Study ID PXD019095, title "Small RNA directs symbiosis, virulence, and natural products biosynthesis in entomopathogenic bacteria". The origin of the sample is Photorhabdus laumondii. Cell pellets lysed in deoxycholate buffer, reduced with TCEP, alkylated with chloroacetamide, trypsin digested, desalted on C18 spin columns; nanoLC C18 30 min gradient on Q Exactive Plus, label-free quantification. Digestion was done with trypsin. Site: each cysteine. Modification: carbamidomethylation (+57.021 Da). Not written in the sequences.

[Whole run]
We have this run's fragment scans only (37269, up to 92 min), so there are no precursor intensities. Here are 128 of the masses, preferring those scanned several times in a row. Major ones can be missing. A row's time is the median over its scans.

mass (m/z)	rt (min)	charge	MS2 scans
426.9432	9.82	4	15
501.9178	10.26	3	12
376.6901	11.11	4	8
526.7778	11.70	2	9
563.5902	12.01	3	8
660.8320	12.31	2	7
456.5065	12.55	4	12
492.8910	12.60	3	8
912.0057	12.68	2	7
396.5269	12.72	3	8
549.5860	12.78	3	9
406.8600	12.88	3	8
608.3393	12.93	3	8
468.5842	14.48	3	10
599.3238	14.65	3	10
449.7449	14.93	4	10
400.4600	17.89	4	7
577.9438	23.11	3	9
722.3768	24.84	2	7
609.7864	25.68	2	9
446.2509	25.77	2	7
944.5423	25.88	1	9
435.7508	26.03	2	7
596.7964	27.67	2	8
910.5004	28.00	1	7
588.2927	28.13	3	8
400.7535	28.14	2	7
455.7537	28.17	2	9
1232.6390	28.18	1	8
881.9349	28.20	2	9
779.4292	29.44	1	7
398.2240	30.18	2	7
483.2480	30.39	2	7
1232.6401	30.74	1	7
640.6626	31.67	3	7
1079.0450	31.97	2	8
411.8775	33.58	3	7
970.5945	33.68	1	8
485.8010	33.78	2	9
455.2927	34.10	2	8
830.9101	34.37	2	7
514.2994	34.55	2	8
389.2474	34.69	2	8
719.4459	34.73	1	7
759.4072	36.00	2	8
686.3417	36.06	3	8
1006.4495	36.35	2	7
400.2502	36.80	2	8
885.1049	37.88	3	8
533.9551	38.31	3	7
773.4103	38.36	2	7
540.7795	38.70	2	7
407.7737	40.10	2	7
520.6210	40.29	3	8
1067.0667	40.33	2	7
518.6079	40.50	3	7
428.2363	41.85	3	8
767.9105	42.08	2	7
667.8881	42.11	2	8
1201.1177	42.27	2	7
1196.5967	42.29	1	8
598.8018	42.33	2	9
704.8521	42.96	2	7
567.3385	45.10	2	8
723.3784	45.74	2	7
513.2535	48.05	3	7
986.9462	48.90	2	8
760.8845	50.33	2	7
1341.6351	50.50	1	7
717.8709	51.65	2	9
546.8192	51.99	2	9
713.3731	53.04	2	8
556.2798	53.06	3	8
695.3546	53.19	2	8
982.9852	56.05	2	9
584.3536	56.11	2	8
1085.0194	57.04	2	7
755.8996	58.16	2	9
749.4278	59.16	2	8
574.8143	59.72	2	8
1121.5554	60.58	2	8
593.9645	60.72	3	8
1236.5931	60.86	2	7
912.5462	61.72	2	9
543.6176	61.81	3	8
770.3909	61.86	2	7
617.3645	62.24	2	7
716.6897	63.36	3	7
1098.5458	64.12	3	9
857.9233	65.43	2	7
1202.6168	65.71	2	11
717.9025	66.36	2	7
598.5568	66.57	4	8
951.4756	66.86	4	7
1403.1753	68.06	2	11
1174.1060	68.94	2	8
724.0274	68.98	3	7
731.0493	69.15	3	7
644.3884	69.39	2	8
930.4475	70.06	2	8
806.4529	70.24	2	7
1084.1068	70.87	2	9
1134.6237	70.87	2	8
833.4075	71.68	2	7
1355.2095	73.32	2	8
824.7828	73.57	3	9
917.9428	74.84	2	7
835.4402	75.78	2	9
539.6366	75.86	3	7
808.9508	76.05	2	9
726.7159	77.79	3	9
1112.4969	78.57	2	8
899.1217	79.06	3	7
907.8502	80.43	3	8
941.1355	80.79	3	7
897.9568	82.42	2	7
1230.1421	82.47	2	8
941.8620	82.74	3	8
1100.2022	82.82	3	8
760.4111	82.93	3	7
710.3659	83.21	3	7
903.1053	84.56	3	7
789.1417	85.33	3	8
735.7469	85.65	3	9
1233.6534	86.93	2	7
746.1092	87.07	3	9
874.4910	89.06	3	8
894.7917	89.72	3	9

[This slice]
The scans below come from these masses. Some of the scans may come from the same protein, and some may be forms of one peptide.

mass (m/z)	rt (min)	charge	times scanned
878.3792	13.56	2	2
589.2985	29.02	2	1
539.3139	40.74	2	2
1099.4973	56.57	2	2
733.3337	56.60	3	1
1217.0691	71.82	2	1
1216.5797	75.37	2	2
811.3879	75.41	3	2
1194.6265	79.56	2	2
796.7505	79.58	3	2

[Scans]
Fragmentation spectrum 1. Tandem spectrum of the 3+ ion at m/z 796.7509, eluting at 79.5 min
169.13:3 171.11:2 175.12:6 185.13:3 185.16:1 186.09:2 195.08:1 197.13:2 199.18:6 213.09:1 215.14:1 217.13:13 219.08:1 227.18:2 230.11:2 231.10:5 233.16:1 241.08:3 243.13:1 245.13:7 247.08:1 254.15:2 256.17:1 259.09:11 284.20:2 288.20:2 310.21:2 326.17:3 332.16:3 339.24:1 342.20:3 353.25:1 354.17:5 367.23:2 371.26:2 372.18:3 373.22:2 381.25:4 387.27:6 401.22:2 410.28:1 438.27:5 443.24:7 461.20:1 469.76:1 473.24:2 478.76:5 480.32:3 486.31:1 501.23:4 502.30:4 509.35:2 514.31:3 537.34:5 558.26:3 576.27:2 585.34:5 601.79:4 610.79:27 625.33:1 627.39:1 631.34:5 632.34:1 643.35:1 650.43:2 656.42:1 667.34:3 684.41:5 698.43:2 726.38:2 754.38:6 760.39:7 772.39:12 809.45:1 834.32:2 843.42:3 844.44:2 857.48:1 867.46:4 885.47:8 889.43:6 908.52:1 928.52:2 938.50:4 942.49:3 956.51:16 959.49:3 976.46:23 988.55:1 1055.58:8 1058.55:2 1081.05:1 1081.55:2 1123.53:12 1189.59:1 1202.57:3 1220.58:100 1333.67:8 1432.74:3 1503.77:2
Suggested sequence: EEIFGPVLAVIPFSEEEDVIR
Chance of being right: 99%
Peak assignments: 1220.58: y10; 610.79: y10²⁺; 976.46: y8; 956.51: b9; 217.13: int. PF-CO; 1123.53: y9; 772.39: b7; 259.09: b2; 1333.67: y11; 1055.58: b10; 885.47: b8; 245.13: int. PF; 760.39: y6; 387.27: y3; 175.12: y1; 889.43: y7; 754.38: b7-H2O; 354.17: b3-H2O; 631.34: y5; 231.10: a2; 867.46: b8-H2O; 502.30: y4; 601.79: y10-H2O²⁺; 381.25: int. PVLA; 938.50: b9-H2O; 501.23: b4-H2O; 372.18: b3; 241.08: b2-H2O; 1202.57: y10-H2O; 480.32: int. PVLAV; 169.13: int. PV-CO; 558.26: b5-H2O; 332.16: int. PFS; 1432.74: y12; 667.34: y11²⁺; 185.13: int. LA; 401.22: int. FGPV; 367.23: int. GPVL; 284.20: int. VLA; 1503.77: y13; 288.20: y2; 310.21: int. PVL; 254.15: int. GPV; 928.52: a9; 197.13: int. PV; 576.27: b5; 171.11: int. AV; 632.34: y5 isotope; 461.20: int. PFSE; 215.14: int. EI-CO; 243.13: int. EI; 857.48: a8

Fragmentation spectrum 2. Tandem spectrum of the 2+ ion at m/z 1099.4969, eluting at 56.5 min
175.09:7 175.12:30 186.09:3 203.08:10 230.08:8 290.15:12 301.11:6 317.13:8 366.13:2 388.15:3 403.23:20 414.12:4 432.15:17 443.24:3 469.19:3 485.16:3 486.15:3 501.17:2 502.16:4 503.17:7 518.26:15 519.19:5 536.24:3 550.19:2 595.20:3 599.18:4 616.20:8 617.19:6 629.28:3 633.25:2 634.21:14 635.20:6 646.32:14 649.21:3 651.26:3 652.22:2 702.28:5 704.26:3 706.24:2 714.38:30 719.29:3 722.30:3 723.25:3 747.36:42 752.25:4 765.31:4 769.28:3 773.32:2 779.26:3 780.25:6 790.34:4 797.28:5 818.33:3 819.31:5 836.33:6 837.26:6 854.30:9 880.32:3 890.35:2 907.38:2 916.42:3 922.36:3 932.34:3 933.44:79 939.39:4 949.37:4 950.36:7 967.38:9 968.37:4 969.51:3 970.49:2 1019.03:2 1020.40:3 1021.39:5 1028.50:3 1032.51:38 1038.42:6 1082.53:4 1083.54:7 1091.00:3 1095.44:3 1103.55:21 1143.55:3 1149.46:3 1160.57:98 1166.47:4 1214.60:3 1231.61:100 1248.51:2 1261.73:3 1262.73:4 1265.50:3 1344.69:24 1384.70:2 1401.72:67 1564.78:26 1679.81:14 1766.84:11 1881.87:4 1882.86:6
Suggested sequence: MANDSDYGLAGAVWTQDIDR
Chance of being right: 99%
Peak assignments: 1231.61: y11; 1160.57: y10; 933.44: y7; 1401.72: y13; 747.36: y6; 1032.51: y8; 175.12: y1; 1564.78: y14; 1344.69: y12; 1103.55: y9; 403.23: y3; 518.26: y4; 634.21: b6; 646.32: y5; 1679.81: y15; 290.15: y2; 1766.84: y16; 203.08: b2; 967.38: b9; 854.30: b8; 317.13: b3; 616.20: b6-H2O; 230.08: int. ND; 950.36: b9-NH3; 175.09: a2; 1882.86: y17 isotope; 301.11: int. AND; 617.19: b6-NH3; 837.26: b8-NH3; 1038.42: b10; 780.25: b7-NH3; 519.19: b5; 797.28: b7; 1021.39: b10-NH3; 1881.87: y17; 968.37: b9 isotope; 502.16: b5-NH3; 949.37: b9-H2O; 1166.47: b12; 939.39: a9; 769.28: a7; 629.28: y5-NH3; 1149.46: b12-NH3; 916.42: y7-NH3; 779.26: b7-H2O; 186.09: int. AN; 388.15: int. ANDS; 1143.55: y10-NH3; 1095.44: b11; 1248.51: b13-NH3; 366.13: int. SDY

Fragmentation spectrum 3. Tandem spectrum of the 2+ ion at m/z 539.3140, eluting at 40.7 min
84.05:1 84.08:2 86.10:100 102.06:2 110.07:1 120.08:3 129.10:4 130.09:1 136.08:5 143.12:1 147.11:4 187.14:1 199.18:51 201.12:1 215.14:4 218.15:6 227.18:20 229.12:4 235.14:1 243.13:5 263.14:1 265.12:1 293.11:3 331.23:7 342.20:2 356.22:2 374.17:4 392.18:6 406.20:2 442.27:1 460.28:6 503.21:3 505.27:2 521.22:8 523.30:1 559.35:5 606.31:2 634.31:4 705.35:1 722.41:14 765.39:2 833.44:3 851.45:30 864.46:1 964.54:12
Suggested sequence: ILEYVEIAK
Chance of being right: 99%
Peak assignments: 86.10: imm(L/I); 199.18: a2; 851.45: y7; 227.18: b2; 722.41: y6; 964.54: y8; 521.22: int. EYVE; 331.23: y3; 392.18: int. EYV; 460.28: y4; 218.15: y2; 559.35: y5; 243.13: int. LE; 136.08: imm(Y); 215.14: int. LE-CO; 129.10: y1-H2O; 229.12: int. VE; 374.17: int. EYV-H2O; 147.11: y1; 833.44: y7-H2O; 293.11: int. EY; 84.08: imm(K-NH3); 505.27: int. LEYV; 102.06: imm(E); 356.22: b3; 406.20: int. LEY; 342.20: int. VEI; 263.14: int. YV; 442.27: y4-H2O; 130.09: y1-NH3; 265.12: int. EY-CO; 84.05: imm(E-H2O); 201.12: y2-NH3; 235.14: int. YV-CO

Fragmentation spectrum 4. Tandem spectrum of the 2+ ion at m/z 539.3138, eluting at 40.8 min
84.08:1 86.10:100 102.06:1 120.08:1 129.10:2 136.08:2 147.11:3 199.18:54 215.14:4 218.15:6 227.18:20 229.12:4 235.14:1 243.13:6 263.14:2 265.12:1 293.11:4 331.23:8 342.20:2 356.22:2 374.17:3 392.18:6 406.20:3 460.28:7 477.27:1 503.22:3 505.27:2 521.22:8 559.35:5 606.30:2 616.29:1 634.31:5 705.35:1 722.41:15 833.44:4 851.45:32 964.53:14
Same precursor as scan 3 and at about the same time. The peaks in common include scan 3's y1, y2, y3, y4, y5, y6, y7 and y8.
Suggested sequence: ILEYVEIAK
Chance of being right: 99%
Peak assignments: 86.10: imm(L/I); 199.18: a2; 851.45: y7; 227.18: b2; 722.41: y6; 964.53: y8; 331.23: y3; 521.22: int. EYVE; 460.28: y4; 392.18: int. EYV; 218.15: y2; 243.13: int. LE; 559.35: y5; 215.14: int. LE-CO; 833.44: y7-H2O; 293.11: int. EY; 229.12: int. VE; 147.11: y1; 374.17: int. EYV-H2O; 406.20: int. LEY; 356.22: b3; 342.20: int. VEI; 129.10: y1-H2O; 505.27: int. LEYV; 263.14: int. YV; 136.08: imm(Y); 265.12: int. EY-CO; 235.14: int. YV-CO; 84.08: imm(K-NH3); 102.06: imm(E)

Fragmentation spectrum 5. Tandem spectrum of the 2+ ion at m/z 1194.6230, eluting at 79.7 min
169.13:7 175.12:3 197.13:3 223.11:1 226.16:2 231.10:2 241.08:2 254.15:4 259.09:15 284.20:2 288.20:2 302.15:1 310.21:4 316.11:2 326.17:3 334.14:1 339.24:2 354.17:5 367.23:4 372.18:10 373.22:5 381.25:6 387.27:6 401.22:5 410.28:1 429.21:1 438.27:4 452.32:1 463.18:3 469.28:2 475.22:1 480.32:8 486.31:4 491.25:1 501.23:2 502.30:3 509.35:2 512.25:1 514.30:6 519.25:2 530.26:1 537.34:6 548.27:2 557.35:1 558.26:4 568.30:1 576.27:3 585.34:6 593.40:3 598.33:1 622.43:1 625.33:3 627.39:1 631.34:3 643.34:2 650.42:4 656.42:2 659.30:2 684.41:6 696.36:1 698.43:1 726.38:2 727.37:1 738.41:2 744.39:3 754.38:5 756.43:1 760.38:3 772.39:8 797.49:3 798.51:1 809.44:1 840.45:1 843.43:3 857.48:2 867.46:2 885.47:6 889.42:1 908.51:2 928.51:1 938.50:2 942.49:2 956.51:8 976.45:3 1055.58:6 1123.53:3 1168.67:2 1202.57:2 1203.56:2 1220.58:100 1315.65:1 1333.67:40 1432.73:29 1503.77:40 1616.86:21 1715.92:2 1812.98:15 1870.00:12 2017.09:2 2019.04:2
Same neutral mass as scan 1, at another charge and at about the same time. The peaks in common include scan 1's y6, y7, y8, y9, y10, y11, y12 and y13.
Suggested sequence: EEIFGPVLAVIPFSEEEDVIR
Chance of being right: 99%
Peak assignments: 1220.58: y10; 1333.67: y11; 1503.77: y13; 1432.73: y12; 1616.86: y14; 1812.98: y16; 259.09: b2; 1870.00: y17; 372.18: b3; 956.51: b9; 772.39: b7; 480.32: int. PVLAV; 169.13: int. PV-CO; 1055.58: b10; 885.47: b8; 387.27: y3; 381.25: int. PVLA; 401.22: int. FGPV; 354.17: b3-H2O; 754.38: b7-H2O; 558.26: b5-H2O; 254.15: int. GPV; 310.21: int. PVL; 367.23: int. GPVL; 576.27: b5; 175.12: y1; 197.13: int. PV; 760.38: y6; 1123.53: y9; 976.45: y8; 502.30: y4; 593.40: int. PVLAVI; 744.39: a7; 631.34: y5; 548.27: a5; 857.48: a8; 1203.56: y10-NH3; 501.23: b4-H2O; 867.46: b8-H2O; 938.50: b9-H2O; 1715.92: y15; 519.25: b4; 241.08: b2-H2O; 1168.67: b11; 284.20: int. VLA; 231.10: a2; 1202.57: y10-H2O; 288.20: y2; 928.51: a9; 889.42: y7; 302.15: int. FGP; 1315.65: y11-H2O; 491.25: a4

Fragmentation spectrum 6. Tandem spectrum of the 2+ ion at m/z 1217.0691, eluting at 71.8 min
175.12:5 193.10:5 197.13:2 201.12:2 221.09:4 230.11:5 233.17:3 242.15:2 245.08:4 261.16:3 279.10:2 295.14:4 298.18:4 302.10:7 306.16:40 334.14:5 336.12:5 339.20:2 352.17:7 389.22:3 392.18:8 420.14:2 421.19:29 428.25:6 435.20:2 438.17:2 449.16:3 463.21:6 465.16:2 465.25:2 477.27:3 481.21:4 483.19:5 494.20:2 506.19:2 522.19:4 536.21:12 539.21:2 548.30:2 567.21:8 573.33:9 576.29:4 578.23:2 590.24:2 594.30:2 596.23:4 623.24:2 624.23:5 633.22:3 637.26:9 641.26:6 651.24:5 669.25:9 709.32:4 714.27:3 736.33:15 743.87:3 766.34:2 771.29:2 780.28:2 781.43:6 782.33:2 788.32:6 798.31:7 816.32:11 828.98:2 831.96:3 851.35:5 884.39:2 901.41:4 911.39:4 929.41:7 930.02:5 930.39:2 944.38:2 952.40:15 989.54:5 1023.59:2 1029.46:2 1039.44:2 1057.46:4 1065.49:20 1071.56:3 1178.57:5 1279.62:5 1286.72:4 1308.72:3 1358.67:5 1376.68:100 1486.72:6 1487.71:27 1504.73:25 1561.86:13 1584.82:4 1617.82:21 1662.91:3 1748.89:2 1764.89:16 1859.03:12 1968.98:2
Suggested sequence: GYDEGFFIQPTIITDVTN[Deamidated]DMR
Chance of being right: 99%
Peak assignments: 1376.68: y12; 306.16: y2; 421.19: y3; 1487.71: y13-NH3; 1504.73: y13; 1617.82: y14; 1065.49: y9; 1764.89: y15; 736.33: y6; 952.40: y8; 536.21: y4; 816.32: b7; 669.25: b6; 637.26: y5; 929.41: b8; 798.31: b7-H2O; 302.10: int. DEG; 352.17: int. GFF; 1486.72: y13-H2O; 788.32: a7; 641.26: a6; 336.12: b3; 1279.62: y11; 851.35: y7; 651.24: b6-H2O; 1178.57: y10; 175.12: y1; 1358.67: y12-H2O; 334.14: int. EGF; 193.10: a2; 1057.46: b9; 295.14: int. FF; 901.41: a8; 245.08: int. DE; 221.09: b2; 481.21: int. EGFF; 233.17: int. FI-CO; 743.87: y13-H2O²⁺; 389.22: int. FIQ; 261.16: int. FI; 465.16: b4; 1968.98: y17; 465.25: int. GFFI; 201.12: int. VT; 1029.46: a9; 279.10: int. YD; 242.15: int. IQ; 339.20: int. IQP

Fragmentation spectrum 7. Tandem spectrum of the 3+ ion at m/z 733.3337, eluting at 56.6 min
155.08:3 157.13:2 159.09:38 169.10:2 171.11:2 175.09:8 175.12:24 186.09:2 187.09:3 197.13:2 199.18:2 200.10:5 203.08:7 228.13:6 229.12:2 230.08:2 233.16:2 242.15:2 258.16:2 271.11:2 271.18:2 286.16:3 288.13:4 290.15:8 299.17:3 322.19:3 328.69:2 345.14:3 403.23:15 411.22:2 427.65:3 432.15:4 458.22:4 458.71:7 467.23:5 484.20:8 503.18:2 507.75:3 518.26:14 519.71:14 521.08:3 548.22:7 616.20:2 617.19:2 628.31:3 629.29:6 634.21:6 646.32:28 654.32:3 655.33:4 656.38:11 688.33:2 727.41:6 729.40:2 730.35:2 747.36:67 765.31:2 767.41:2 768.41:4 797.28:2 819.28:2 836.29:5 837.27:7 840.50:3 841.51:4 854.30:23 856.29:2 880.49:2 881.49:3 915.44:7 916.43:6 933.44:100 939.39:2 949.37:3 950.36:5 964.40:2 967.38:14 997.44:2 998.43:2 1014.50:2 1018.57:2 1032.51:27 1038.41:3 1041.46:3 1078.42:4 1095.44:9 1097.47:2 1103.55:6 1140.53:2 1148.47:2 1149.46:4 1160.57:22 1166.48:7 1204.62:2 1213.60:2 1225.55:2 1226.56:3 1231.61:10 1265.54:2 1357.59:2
The same neutral mass as scan 2, in a different charge state and at about the same time. Recurring here: that scan's y4, y5, y6, y7, y8, y9, y10 and y11.
Suggested sequence: MANDSDYGLAGAVWTQDIDR
Chance of being right: 99%
Peak assignments: 933.44: y7; 747.36: y6; 159.09: imm(W); 646.32: y5; 1032.51: y8; 175.12: y1; 854.30: b8; 1160.57: y10; 403.23: y3; 967.38: b9; 518.26: y4; 1231.61: y11; 1095.44: b11; 290.15: y2; 175.09: a2; 837.27: b8-NH3; 915.44: y7-H2O; 1166.48: b12; 458.71: y7-NH3²⁺; 203.08: b2; 1103.55: y9; 228.13: int. GAV; 634.21: b6; 629.29: y5-NH3; 916.43: y7-H2O isotope; 950.36: b9-NH3; 836.29: b8-H2O; 467.23: y7²⁺; 200.10: int. AGA; 432.15: b4; 288.13: int. WT; 1149.46: b12-NH3; 458.22: y7-H2O²⁺; 1078.42: b11-NH3; 949.37: b9-H2O; 286.16: int. VW; 299.17: int. GLAG; 345.14: int. TQD; 1038.41: b10; 507.75: y8-H2O²⁺; 628.31: y5-H2O; 258.16: int. VW-CO; 171.11: int. GL; 242.15: int. GLA; 230.08: int. ND; 1014.50: y8-H2O; 797.28: b7; 1265.54: b13; 1148.47: b12-H2O; 616.20: b6-H2O; 939.39: a9; 186.09: int. AN; 1213.60: y11-H2O; 617.19: b6-NH3; 229.12: int. DI
Apparently also in the isolation window: GPVEHDGFSAVEMIAPGVIDR (3+, m/z 732.70): 155.08: b2; 656.38: y6; 727.41: y7; 840.50: y8; 997.44: b10; 1225.55: b12

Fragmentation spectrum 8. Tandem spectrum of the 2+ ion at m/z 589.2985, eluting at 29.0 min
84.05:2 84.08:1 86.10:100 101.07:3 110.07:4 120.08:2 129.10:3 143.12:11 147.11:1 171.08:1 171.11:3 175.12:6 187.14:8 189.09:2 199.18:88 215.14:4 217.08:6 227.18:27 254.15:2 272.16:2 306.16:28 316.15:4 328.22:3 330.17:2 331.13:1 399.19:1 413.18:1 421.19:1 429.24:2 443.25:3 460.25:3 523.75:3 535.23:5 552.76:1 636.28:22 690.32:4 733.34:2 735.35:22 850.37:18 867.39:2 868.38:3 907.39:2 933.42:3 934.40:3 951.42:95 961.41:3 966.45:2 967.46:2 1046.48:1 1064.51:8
Relative to scan 6, the neutral mass is about 1255.54 Da lighter. Recurring here: that scan's y1, y2 and y3.
Suggested sequence: IITDVTNDMR
Chance of being right: 99%
Peak assignments: 86.10: imm(L/I); 951.42: y8; 199.18: a2; 306.16: y2; 227.18: b2; 735.35: y6; 636.28: y5; 850.37: y7; 1064.51: y9; 187.14: int. IT-CO; 175.12: y1; 217.08: int. TD; 535.23: y4; 215.14: int. IT; 316.15: int. TDV; 328.22: b3; 443.25: b4; 523.75: y9-H2O²⁺; 934.40: y8-NH3; 933.42: y8-H2O; 189.09: int. TD-CO; 429.24: int. ITDV; 330.17: int. ITD; 421.19: y3; 331.13: int. TND

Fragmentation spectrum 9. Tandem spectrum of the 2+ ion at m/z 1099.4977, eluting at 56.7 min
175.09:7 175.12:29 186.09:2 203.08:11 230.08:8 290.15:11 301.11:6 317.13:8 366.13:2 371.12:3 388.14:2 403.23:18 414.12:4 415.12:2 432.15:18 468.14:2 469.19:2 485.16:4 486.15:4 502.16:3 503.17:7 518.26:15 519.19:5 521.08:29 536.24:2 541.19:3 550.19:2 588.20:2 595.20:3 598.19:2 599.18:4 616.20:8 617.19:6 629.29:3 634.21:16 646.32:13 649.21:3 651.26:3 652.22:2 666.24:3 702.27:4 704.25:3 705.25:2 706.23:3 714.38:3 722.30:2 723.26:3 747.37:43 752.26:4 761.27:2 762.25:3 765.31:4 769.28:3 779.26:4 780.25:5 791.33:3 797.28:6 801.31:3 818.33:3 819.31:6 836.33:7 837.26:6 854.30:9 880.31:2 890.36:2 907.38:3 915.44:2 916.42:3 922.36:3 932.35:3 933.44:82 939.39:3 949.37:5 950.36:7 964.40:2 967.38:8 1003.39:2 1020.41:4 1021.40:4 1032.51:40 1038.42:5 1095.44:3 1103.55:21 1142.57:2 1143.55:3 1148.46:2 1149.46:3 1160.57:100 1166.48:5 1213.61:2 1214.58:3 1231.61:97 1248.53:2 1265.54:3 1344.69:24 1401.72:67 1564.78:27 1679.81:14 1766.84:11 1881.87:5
Same neutral mass as scan 7, at another charge and at about the same time. Shared peaks include that scan's y4, y5, y6, y7, y8, y9, y10 and y11.
Suggested sequence: MANDSDYGLAGAVWTQDIDR
Chance of being right: 99%
Peak assignments: 1160.57: y10; 1231.61: y11; 933.44: y7; 1401.72: y13; 747.37: y6; 1032.51: y8; 175.12: y1; 1564.78: y14; 1344.69: y12; 1103.55: y9; 403.23: y3; 634.21: b6; 518.26: y4; 1679.81: y15; 646.32: y5; 203.08: b2; 1766.84: y16; 290.15: y2; 854.30: b8; 967.38: b9; 317.13: b3; 230.08: int. ND; 616.20: b6-H2O; 175.09: a2; 950.36: b9-NH3; 617.19: b6-NH3; 797.28: b7; 301.11: int. AND; 780.25: b7-NH3; 1038.42: b10; 1881.87: y17; 1166.48: b12; 519.19: b5; 949.37: b9-H2O; 1021.40: b10-NH3; 779.26: b7-H2O; 1020.41: b10-H2O; 939.39: a9; 502.16: b5-NH3; 916.42: y7-NH3; 1149.46: b12-NH3; 769.28: a7; 1143.55: y10-NH3; 1265.54: b13; 629.29: y5-NH3; 1095.44: b11; 1214.58: y11-NH3; 1248.53: b13-NH3; 186.09: int. AN; 1148.46: b12-H2O; 388.14: int. ANDS; 1142.57: y10-H2O; 366.13: int. SDY; 1213.61: y11-H2O

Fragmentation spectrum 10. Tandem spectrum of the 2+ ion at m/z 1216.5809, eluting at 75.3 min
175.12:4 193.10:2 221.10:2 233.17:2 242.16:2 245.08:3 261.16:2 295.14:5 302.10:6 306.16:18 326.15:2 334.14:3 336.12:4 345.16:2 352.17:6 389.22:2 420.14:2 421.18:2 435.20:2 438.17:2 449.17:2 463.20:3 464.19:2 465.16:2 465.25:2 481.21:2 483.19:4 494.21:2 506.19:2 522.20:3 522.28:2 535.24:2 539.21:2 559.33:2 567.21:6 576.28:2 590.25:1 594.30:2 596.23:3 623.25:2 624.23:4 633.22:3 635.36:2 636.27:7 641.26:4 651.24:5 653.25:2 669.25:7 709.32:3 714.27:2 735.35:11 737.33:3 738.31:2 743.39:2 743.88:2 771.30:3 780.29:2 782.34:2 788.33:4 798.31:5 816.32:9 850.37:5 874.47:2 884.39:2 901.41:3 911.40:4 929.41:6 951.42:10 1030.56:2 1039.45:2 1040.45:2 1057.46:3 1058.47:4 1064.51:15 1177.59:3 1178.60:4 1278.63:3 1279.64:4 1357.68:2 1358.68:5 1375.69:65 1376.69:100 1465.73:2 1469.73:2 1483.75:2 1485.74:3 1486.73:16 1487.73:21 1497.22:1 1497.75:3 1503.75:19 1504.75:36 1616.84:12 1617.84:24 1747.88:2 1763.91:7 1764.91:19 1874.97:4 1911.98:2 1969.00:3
Against scan 6, the neutral mass is about 0.98 Da lighter. Recurring here: that scan's b3, b4, b6, b7, b8, b9, y2 and y3. Shifted by that mass: that scan's y4 to 535.24, y5 to 636.27, y6 to 735.35, y7 to 850.37, y8 to 951.42.
Suggested sequence: GYDEGFFIQPTIITDVTNDMR
Chance of being right: 99%
Peak assignments: 1376.69: y12 isotope; 1375.69: y12; 1487.73: y13-NH3 isotope; 1503.75: y13; 306.16: y2; 1486.73: y13-NH3; 1064.51: y9; 1616.84: y14; 735.35: y6; 951.42: y8; 816.32: b7; 636.27: y5; 669.25: b6; 1763.91: y15; 302.10: int. DEG; 352.17: int. GFF; 929.41: b8; 295.14: int. FF; 798.31: b7-H2O; 651.24: b6-H2O; 850.37: y7; 641.26: a6; 1058.47: b9 isotope; 1279.64: y11 isotope; 911.40: b8-H2O; 788.33: a7; 336.12: b3; 1178.60: y10 isotope; 1057.46: b9; 901.41: a8; 1485.74: y13-H2O; 245.08: int. DE; 1177.59: y10; 1278.63: y11; 334.14: int. EGF; 421.18: y3; 535.24: y4; 481.21: int. EGFF; 465.25: int. GFFI; 1040.45: b9-H2O isotope; 233.17: int. FI-CO; 449.17: int. DEGF; 1357.68: y12-H2O; 389.22: int. FIQ; 261.16: int. FI; 465.16: b4; 1039.45: b9-H2O

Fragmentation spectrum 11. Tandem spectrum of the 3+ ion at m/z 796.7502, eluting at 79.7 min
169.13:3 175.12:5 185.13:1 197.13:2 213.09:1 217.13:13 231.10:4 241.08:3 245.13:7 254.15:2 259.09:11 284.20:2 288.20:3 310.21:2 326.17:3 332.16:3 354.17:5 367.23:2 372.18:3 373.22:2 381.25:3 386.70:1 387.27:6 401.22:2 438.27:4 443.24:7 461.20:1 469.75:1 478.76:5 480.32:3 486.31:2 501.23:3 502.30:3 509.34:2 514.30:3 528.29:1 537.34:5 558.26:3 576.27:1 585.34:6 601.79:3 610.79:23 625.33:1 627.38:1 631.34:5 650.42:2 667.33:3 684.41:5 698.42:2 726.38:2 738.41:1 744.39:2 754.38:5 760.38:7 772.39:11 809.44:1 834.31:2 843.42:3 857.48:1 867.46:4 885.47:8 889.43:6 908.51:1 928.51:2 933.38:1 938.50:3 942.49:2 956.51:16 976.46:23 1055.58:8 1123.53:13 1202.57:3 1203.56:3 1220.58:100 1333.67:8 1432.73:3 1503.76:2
The same precursor as scan 1 and at about the same time. The peaks in common include scan 1's y8, y9, y10, y10²⁺, y11, y11²⁺, y12 and y13.
Suggested sequence: EEIFGPVLAVIPFSEEEDVIR
Chance of being right: 99%
Peak assignments: 1220.58: y10; 610.79: y10²⁺; 976.46: y8; 956.51: b9; 1123.53: y9; 217.13: int. PF-CO; 772.39: b7; 259.09: b2; 1333.67: y11; 1055.58: b10; 885.47: b8; 760.38: y6; 245.13: int. PF; 387.27: y3; 889.43: y7; 754.38: b7-H2O; 631.34: y5; 175.12: y1; 354.17: b3-H2O; 867.46: b8-H2O; 231.10: a2; 372.18: b3; 938.50: b9-H2O; 480.32: int. PVLAV; 601.79: y10-H2O²⁺; 381.25: int. PVLA; 502.30: y4; 241.08: b2-H2O; 501.23: b4-H2O; 332.16: int. PFS; 667.33: y11²⁺; 169.13: int. PV-CO; 1203.56: y10-NH3; 1432.73: y12; 1202.57: y10-H2O; 288.20: y2; 558.26: b5-H2O; 367.23: int. GPVL; 310.21: int. PVL; 401.22: int. FGPV; 928.51: a9; 1503.76: y13; 254.15: int. GPV; 284.20: int. VLA; 197.13: int. PV; 744.39: a7; 576.27: b5; 857.48: a8; 185.13: int. LA; 461.20: int. PFSE

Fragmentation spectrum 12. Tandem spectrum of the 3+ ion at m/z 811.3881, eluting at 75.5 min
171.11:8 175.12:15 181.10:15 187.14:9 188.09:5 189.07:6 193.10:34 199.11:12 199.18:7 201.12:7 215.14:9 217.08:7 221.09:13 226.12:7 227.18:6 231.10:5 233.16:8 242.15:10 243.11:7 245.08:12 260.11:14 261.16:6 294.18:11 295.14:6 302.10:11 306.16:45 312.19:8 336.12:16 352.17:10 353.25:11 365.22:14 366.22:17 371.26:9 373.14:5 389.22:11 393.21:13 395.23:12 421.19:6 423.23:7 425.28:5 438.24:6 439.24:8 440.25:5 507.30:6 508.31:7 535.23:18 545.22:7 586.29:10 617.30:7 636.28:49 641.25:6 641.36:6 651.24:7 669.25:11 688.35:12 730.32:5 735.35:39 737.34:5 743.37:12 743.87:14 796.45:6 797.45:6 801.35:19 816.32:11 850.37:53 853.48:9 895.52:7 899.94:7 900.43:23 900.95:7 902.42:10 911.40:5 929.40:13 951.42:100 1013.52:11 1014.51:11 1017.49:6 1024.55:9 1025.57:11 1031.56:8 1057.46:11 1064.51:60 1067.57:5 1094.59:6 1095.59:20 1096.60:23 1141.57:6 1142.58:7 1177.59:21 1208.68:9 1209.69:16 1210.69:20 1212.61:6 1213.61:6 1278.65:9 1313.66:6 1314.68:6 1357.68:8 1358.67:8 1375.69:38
Same neutral mass as scan 10, at another charge and at about the same time. Recurring here: scan 10's y5, y6, y7, y8, y9, y10, y11 and y12.
Suggested sequence: GYDEGFFIQPTIITDVTNDMR
Chance of being right: 99%
Peak assignments: 951.42: y8; 1064.51: y9; 850.37: y7; 636.28: y5; 306.16: y2; 735.35: y6; 1375.69: y12; 193.10: a2; 1177.59: y10; 535.23: y4; 336.12: b3; 175.12: y1; 181.10: int. PT-H2O; 743.87: y13-H2O²⁺ isotope; 221.09: b2; 929.40: b8; 245.08: int. DE; 743.37: y13-H2O²⁺; 199.11: int. PT; 688.35: y12²⁺; 1057.46: b9; 816.32: b7; 389.22: int. FIQ; 294.18: int. PTI-H2O; 302.10: int. DEG; 669.25: b6; 242.15: int. IQ; 352.17: int. GFF; 215.14: int. TI; 187.14: int. TI-CO; 1278.65: y11; 171.11: int. PT-CO; 233.16: int. FI-CO; 312.19: int. PTI; 1358.67: y12-NH3; 1357.68: y12-H2O; 651.24: b6-H2O; 201.12: int. VT; 199.18: int. II-CO; 226.12: int. QP; 217.08: int. TD; 641.36: int. PTIITD; 227.18: int. II; 295.14: int. FF; 421.19: y3; 641.25: a6; 261.16: int. FI; 440.25: int. IQPT; 425.28: int. PTII; 911.40: b8-H2O

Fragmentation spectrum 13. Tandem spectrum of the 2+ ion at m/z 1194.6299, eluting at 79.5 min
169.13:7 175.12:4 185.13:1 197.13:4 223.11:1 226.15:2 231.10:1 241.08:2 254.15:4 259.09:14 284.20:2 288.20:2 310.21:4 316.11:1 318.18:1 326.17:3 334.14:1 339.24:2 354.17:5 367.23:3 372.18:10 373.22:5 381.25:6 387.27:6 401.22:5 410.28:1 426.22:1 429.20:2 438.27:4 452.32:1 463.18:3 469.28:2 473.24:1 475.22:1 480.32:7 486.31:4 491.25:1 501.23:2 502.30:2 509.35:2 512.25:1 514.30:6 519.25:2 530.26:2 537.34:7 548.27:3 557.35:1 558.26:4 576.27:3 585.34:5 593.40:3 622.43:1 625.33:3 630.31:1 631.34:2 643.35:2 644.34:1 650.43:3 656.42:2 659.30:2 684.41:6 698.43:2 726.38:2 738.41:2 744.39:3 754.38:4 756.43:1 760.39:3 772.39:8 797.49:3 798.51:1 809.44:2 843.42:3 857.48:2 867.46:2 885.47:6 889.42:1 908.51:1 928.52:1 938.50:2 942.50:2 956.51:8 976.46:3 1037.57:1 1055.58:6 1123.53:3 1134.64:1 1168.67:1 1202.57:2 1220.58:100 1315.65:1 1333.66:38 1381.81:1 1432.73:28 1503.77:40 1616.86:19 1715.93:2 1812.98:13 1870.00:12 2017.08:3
Same precursor as scan 5 and at about the same time. Recurring here: that scan's y10, y11, y12, y13, y14, y15, y16 and y17.
Suggested sequence: EEIFGPVLAVIPFSEEEDVIR
Chance of being right: 90%
Peak assignments: 1220.58: y10; 1503.77: y13; 1333.66: y11; 1432.73: y12; 1616.86: y14; 259.09: b2; 1812.98: y16; 1870.00: y17; 372.18: b3; 772.39: b7; 956.51: b9; 169.13: int. PV-CO; 480.32: int. PVLAV; 1055.58: b10; 387.27: y3; 381.25: int. PVLA; 885.47: b8; 401.22: int. FGPV; 354.17: b3-H2O; 310.21: int. PVL; 197.13: int. PV; 175.12: y1; 254.15: int. GPV; 754.38: b7-H2O; 558.26: b5-H2O; 976.46: y8; 367.23: int. GPVL; 576.27: b5; 593.40: int. PVLAVI; 760.39: y6; 744.39: a7; 1123.53: y9; 2017.08: y18; 548.27: a5; 501.23: b4-H2O; 867.46: b8-H2O; 502.30: y4; 519.25: b4; 631.34: y5; 1715.93: y15; 857.48: a8; 284.20: int. VLA; 241.08: b2-H2O; 938.50: b9-H2O; 1202.57: y10-H2O; 288.20: y2; 889.42: y7; 231.10: a2; 1315.65: y11-H2O; 1168.67: b11; 318.18: int. IFG; 928.52: a9; 1037.57: b10-H2O; 491.25: a4; 185.13: int. LA

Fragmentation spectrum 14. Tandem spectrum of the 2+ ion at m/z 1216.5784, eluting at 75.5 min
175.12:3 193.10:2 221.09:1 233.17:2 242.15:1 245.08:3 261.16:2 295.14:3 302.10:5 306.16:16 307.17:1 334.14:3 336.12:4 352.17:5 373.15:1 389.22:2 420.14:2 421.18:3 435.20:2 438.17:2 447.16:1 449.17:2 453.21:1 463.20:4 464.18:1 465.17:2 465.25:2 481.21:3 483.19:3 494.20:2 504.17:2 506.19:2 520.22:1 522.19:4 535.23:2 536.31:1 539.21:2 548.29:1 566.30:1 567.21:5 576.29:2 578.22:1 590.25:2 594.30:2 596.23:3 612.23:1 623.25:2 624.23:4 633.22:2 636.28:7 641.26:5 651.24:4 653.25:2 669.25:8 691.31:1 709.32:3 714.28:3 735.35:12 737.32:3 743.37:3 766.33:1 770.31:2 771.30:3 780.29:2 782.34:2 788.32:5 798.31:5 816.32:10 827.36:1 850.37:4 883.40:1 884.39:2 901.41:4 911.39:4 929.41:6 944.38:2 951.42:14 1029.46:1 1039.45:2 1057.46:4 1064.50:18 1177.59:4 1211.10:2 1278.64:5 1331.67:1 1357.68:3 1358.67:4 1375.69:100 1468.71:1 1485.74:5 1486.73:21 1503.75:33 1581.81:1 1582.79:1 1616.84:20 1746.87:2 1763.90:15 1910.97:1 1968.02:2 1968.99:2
Same neutral mass as scan 12, in a different charge state and at about the same time. The peaks in common include that scan's y5, y6, y7, y8, y9, y10, y11 and y12.
Suggested sequence: GYDEGFFIQPTIITDVTNDMR
Chance of being right: 99%
Peak assignments: 1375.69: y12; 1503.75: y13; 1486.73: y13-NH3; 1616.84: y14; 1064.50: y9; 306.16: y2; 1763.90: y15; 951.42: y8; 735.35: y6; 816.32: b7; 669.25: b6; 636.28: y5; 929.41: b8; 798.31: b7-H2O; 352.17: int. GFF; 302.10: int. DEG; 1485.74: y13-H2O; 641.26: a6; 788.32: a7; 1278.64: y11; 1177.59: y10; 850.37: y7; 911.39: b8-H2O; 1057.46: b9; 651.24: b6-H2O; 336.12: b3; 1358.67: y12-NH3; 901.41: a8; 295.14: int. FF; 1357.68: y12-H2O; 245.08: int. DE; 334.14: int. EGF; 175.12: y1; 421.18: y3; 481.21: int. EGFF; 743.37: y13-H2O²⁺; 535.23: y4; 465.17: int. YDEG; 1039.45: b9-H2O; 449.17: int. DEGF; 389.22: int. FIQ; 465.25: int. GFFI; 261.16: int. FI; 1746.87: y15-NH3; 233.17: int. FI-CO; 504.17: b5-H2O; 193.10: a2; 307.17: y2 isotope; 447.16: b4-H2O; 1029.46: a9; 221.09: b2; 242.15: int. IQ; 1910.97: y16; 1582.79: b14

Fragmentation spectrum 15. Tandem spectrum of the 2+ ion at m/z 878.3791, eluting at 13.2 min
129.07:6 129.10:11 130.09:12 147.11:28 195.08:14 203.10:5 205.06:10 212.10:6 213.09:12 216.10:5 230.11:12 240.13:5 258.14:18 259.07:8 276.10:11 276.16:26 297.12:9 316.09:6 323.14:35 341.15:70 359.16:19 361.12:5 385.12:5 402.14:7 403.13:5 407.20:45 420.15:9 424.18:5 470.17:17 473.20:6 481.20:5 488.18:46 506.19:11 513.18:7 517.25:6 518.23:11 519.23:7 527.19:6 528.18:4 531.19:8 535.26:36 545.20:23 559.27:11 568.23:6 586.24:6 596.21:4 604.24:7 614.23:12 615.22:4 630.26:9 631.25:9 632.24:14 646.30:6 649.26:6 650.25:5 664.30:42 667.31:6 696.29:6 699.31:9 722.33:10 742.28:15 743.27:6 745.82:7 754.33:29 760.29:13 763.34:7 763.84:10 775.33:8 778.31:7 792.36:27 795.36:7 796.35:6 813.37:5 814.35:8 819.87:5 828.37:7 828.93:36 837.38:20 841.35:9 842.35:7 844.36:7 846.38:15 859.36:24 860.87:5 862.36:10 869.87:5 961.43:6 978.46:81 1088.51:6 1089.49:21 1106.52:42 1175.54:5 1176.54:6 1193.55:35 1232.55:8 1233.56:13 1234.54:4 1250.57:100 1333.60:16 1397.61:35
Suggested sequence: ETQM[Oxidation]GSQVSQEQMEK
Chance of being right: 99%
Peak assignments: 1250.57: y11; 978.46: y8; 341.15: b3-H2O; 488.18: b4-H2O; 407.20: y3; 664.30: y5; 1106.52: y9; 535.26: y4; 1193.55: y10; 1397.61: y12; 754.33: y13-H2O²⁺; 147.11: y1; 792.36: y6; 276.16: y2; 859.36: b8-H2O; 545.20: b5-H2O; 1089.49: y9-NH3; 359.16: b3; 258.14: y2-H2O; 1333.60: y12-CH4SO; 846.38: precursor-CH4SO²⁺; 632.24: b6-H2O; 760.29: b7-H2O; 213.09: b2-H2O; 230.11: int. TQ; 130.09: y1-NH3; 129.10: y1-H2O; 518.23: y4-NH3; 506.19: b4; 276.10: int. QM[Oxidation]; 205.06: int. M[Oxidation]G; 763.84: y13²⁺ isotope; 862.36: y7-NH3; 699.31: y12²⁺; 420.15: int. QM[Oxidation]GS; 775.33: y6-NH3; 1232.55: y11-H2O; 519.23: y4-NH3 isotope; 763.34: y13²⁺; 778.31: b7; 517.25: y4-H2O; 1176.54: y10-H2O isotope; 473.20: int. SQEQ; 961.43: y8-NH3; 212.10: int. TQ-H2O; 1088.51: y9-H2O; 667.31: y12-CH4SO²⁺; 813.37: b8-CH4SO; 203.10: a2; 869.87: precursor-NH3²⁺; 216.10: int. SQ; 1175.54: y10-H2O

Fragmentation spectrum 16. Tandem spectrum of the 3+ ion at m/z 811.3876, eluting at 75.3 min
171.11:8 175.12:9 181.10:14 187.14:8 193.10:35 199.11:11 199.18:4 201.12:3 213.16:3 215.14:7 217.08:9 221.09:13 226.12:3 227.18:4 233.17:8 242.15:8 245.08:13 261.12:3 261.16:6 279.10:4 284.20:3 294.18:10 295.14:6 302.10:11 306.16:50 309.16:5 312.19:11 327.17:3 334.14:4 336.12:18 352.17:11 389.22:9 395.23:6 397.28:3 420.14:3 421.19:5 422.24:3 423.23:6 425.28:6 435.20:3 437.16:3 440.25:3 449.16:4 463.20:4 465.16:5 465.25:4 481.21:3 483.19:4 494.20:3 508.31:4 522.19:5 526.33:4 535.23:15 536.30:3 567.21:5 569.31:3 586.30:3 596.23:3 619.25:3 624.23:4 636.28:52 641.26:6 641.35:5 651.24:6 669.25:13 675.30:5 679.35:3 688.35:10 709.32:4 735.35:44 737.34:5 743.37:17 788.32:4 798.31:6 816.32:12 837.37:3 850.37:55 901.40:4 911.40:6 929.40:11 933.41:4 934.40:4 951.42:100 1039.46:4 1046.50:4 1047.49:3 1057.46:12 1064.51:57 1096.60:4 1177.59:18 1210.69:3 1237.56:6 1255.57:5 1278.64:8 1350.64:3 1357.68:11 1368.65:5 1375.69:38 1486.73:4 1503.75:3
The same neutral mass as scan 14, in a different charge state and at about the same time. Shared peaks include scan 14's y6, y7, y8, y9, y10, y11, y12 and y13.
Suggested sequence: GYDEGFFIQPTIITDVTNDMR
Chance of being right: 99%
Peak assignments: 951.42: y8; 1064.51: y9; 850.37: y7; 636.28: y5; 306.16: y2; 735.35: y6; 1375.69: y12; 193.10: a2; 1177.59: y10; 336.12: b3; 743.37: y13-H2O²⁺; 535.23: y4; 181.10: int. PT-H2O; 221.09: b2; 669.25: b6; 245.08: int. DE; 1057.46: b9; 816.32: b7; 312.19: int. PTI; 199.11: int. PT; 929.40: b8; 302.10: int. DEG; 352.17: int. GFF; 1357.68: y12-H2O; 294.18: int. PTI-H2O; 688.35: y12²⁺; 175.12: y1; 217.08: int. TD; 389.22: int. FIQ; 1278.64: y11; 171.11: int. PT-CO; 233.17: int. FI-CO; 242.15: int. IQ; 187.14: int. TI-CO; 215.14: int. TI; 641.26: a6; 1237.56: b11-H2O; 798.31: b7-H2O; 261.16: int. FI; 295.14: int. FF; 651.24: b6-H2O; 911.40: b8-H2O; 425.28: int. PTII; 421.19: y3; 1368.65: b12; 641.35: int. PTIITD; 465.16: b4; 522.19: b5; 309.16: int. QPT-H2O; 1255.57: b11; 449.16: int. DEGF; 933.41: y8-H2O; 901.40: a8; 1039.46: b9-H2O; 334.14: int. EGF; 934.40: y8-NH3; 199.18: int. II-CO; 279.10: int. YD; 788.32: a7; 465.25: int. GFFI; 1486.73: y13-NH3; 227.18: int. II; 526.33: int. PTIIT; 1046.50: y9-H2O; 679.35: y12-H2O²⁺; 1503.75: y13; 481.21: int. EGFF; 1047.49: y9-H2O isotope; 226.12: int. QP; 440.25: int. IQPT; 1350.64: b12-H2O; 201.12: int. VT; 437.16: a4; 619.25: y5-NH3; 327.17: int. QPT

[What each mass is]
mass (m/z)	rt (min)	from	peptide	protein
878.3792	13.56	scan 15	ETQM[Oxidation]GSQVSQEQMEK	Aldehyde dehydrogenase family protein (A0A6L9JKY3)
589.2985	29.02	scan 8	IITDVTNDMR	Aldehyde dehydrogenase family protein (A0A6L9JKY3)
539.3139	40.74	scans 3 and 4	ILEYVEIAK	Aldehyde dehydrogenase family protein (A0A6L9JKY3)
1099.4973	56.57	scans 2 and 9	MANDSDYGLAGAVWTQDIDR	Aldehyde dehydrogenase family protein (A0A6L9JKY3)
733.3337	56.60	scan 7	MANDSDYGLAGAVWTQDIDR	Aldehyde dehydrogenase family protein (A0A6L9JKY3)
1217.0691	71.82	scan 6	GYDEGFFIQPTIITDVTN[Deamidated]DMR	Aldehyde dehydrogenase family protein (A0A6L9JKY3)
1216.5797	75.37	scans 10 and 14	GYDEGFFIQPTIITDVTNDMR	Aldehyde dehydrogenase family protein (A0A6L9JKY3)
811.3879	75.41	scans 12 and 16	GYDEGFFIQPTIITDVTNDMR	Aldehyde dehydrogenase family protein (A0A6L9JKY3)
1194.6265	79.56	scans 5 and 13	EEIFGPVLAVIPFSEEEDVIR	Aldehyde dehydrogenase family protein (A0A6L9JKY3)
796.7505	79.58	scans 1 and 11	EEIFGPVLAVIPFSEEEDVIR	Aldehyde dehydrogenase family protein (A0A6L9JKY3)

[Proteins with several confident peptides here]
- Scans 1, 2, 3, 4, 5, 6, 7, 8, 9, 10, 11, 12, 13, 14, 15 and 16: 6 peptides of Aldehyde dehydrogenase family protein (GPY51_05675, A0A6L9JKY3). These scans cover residues 330-353, 370-390 and 394-434 of its 494 residues.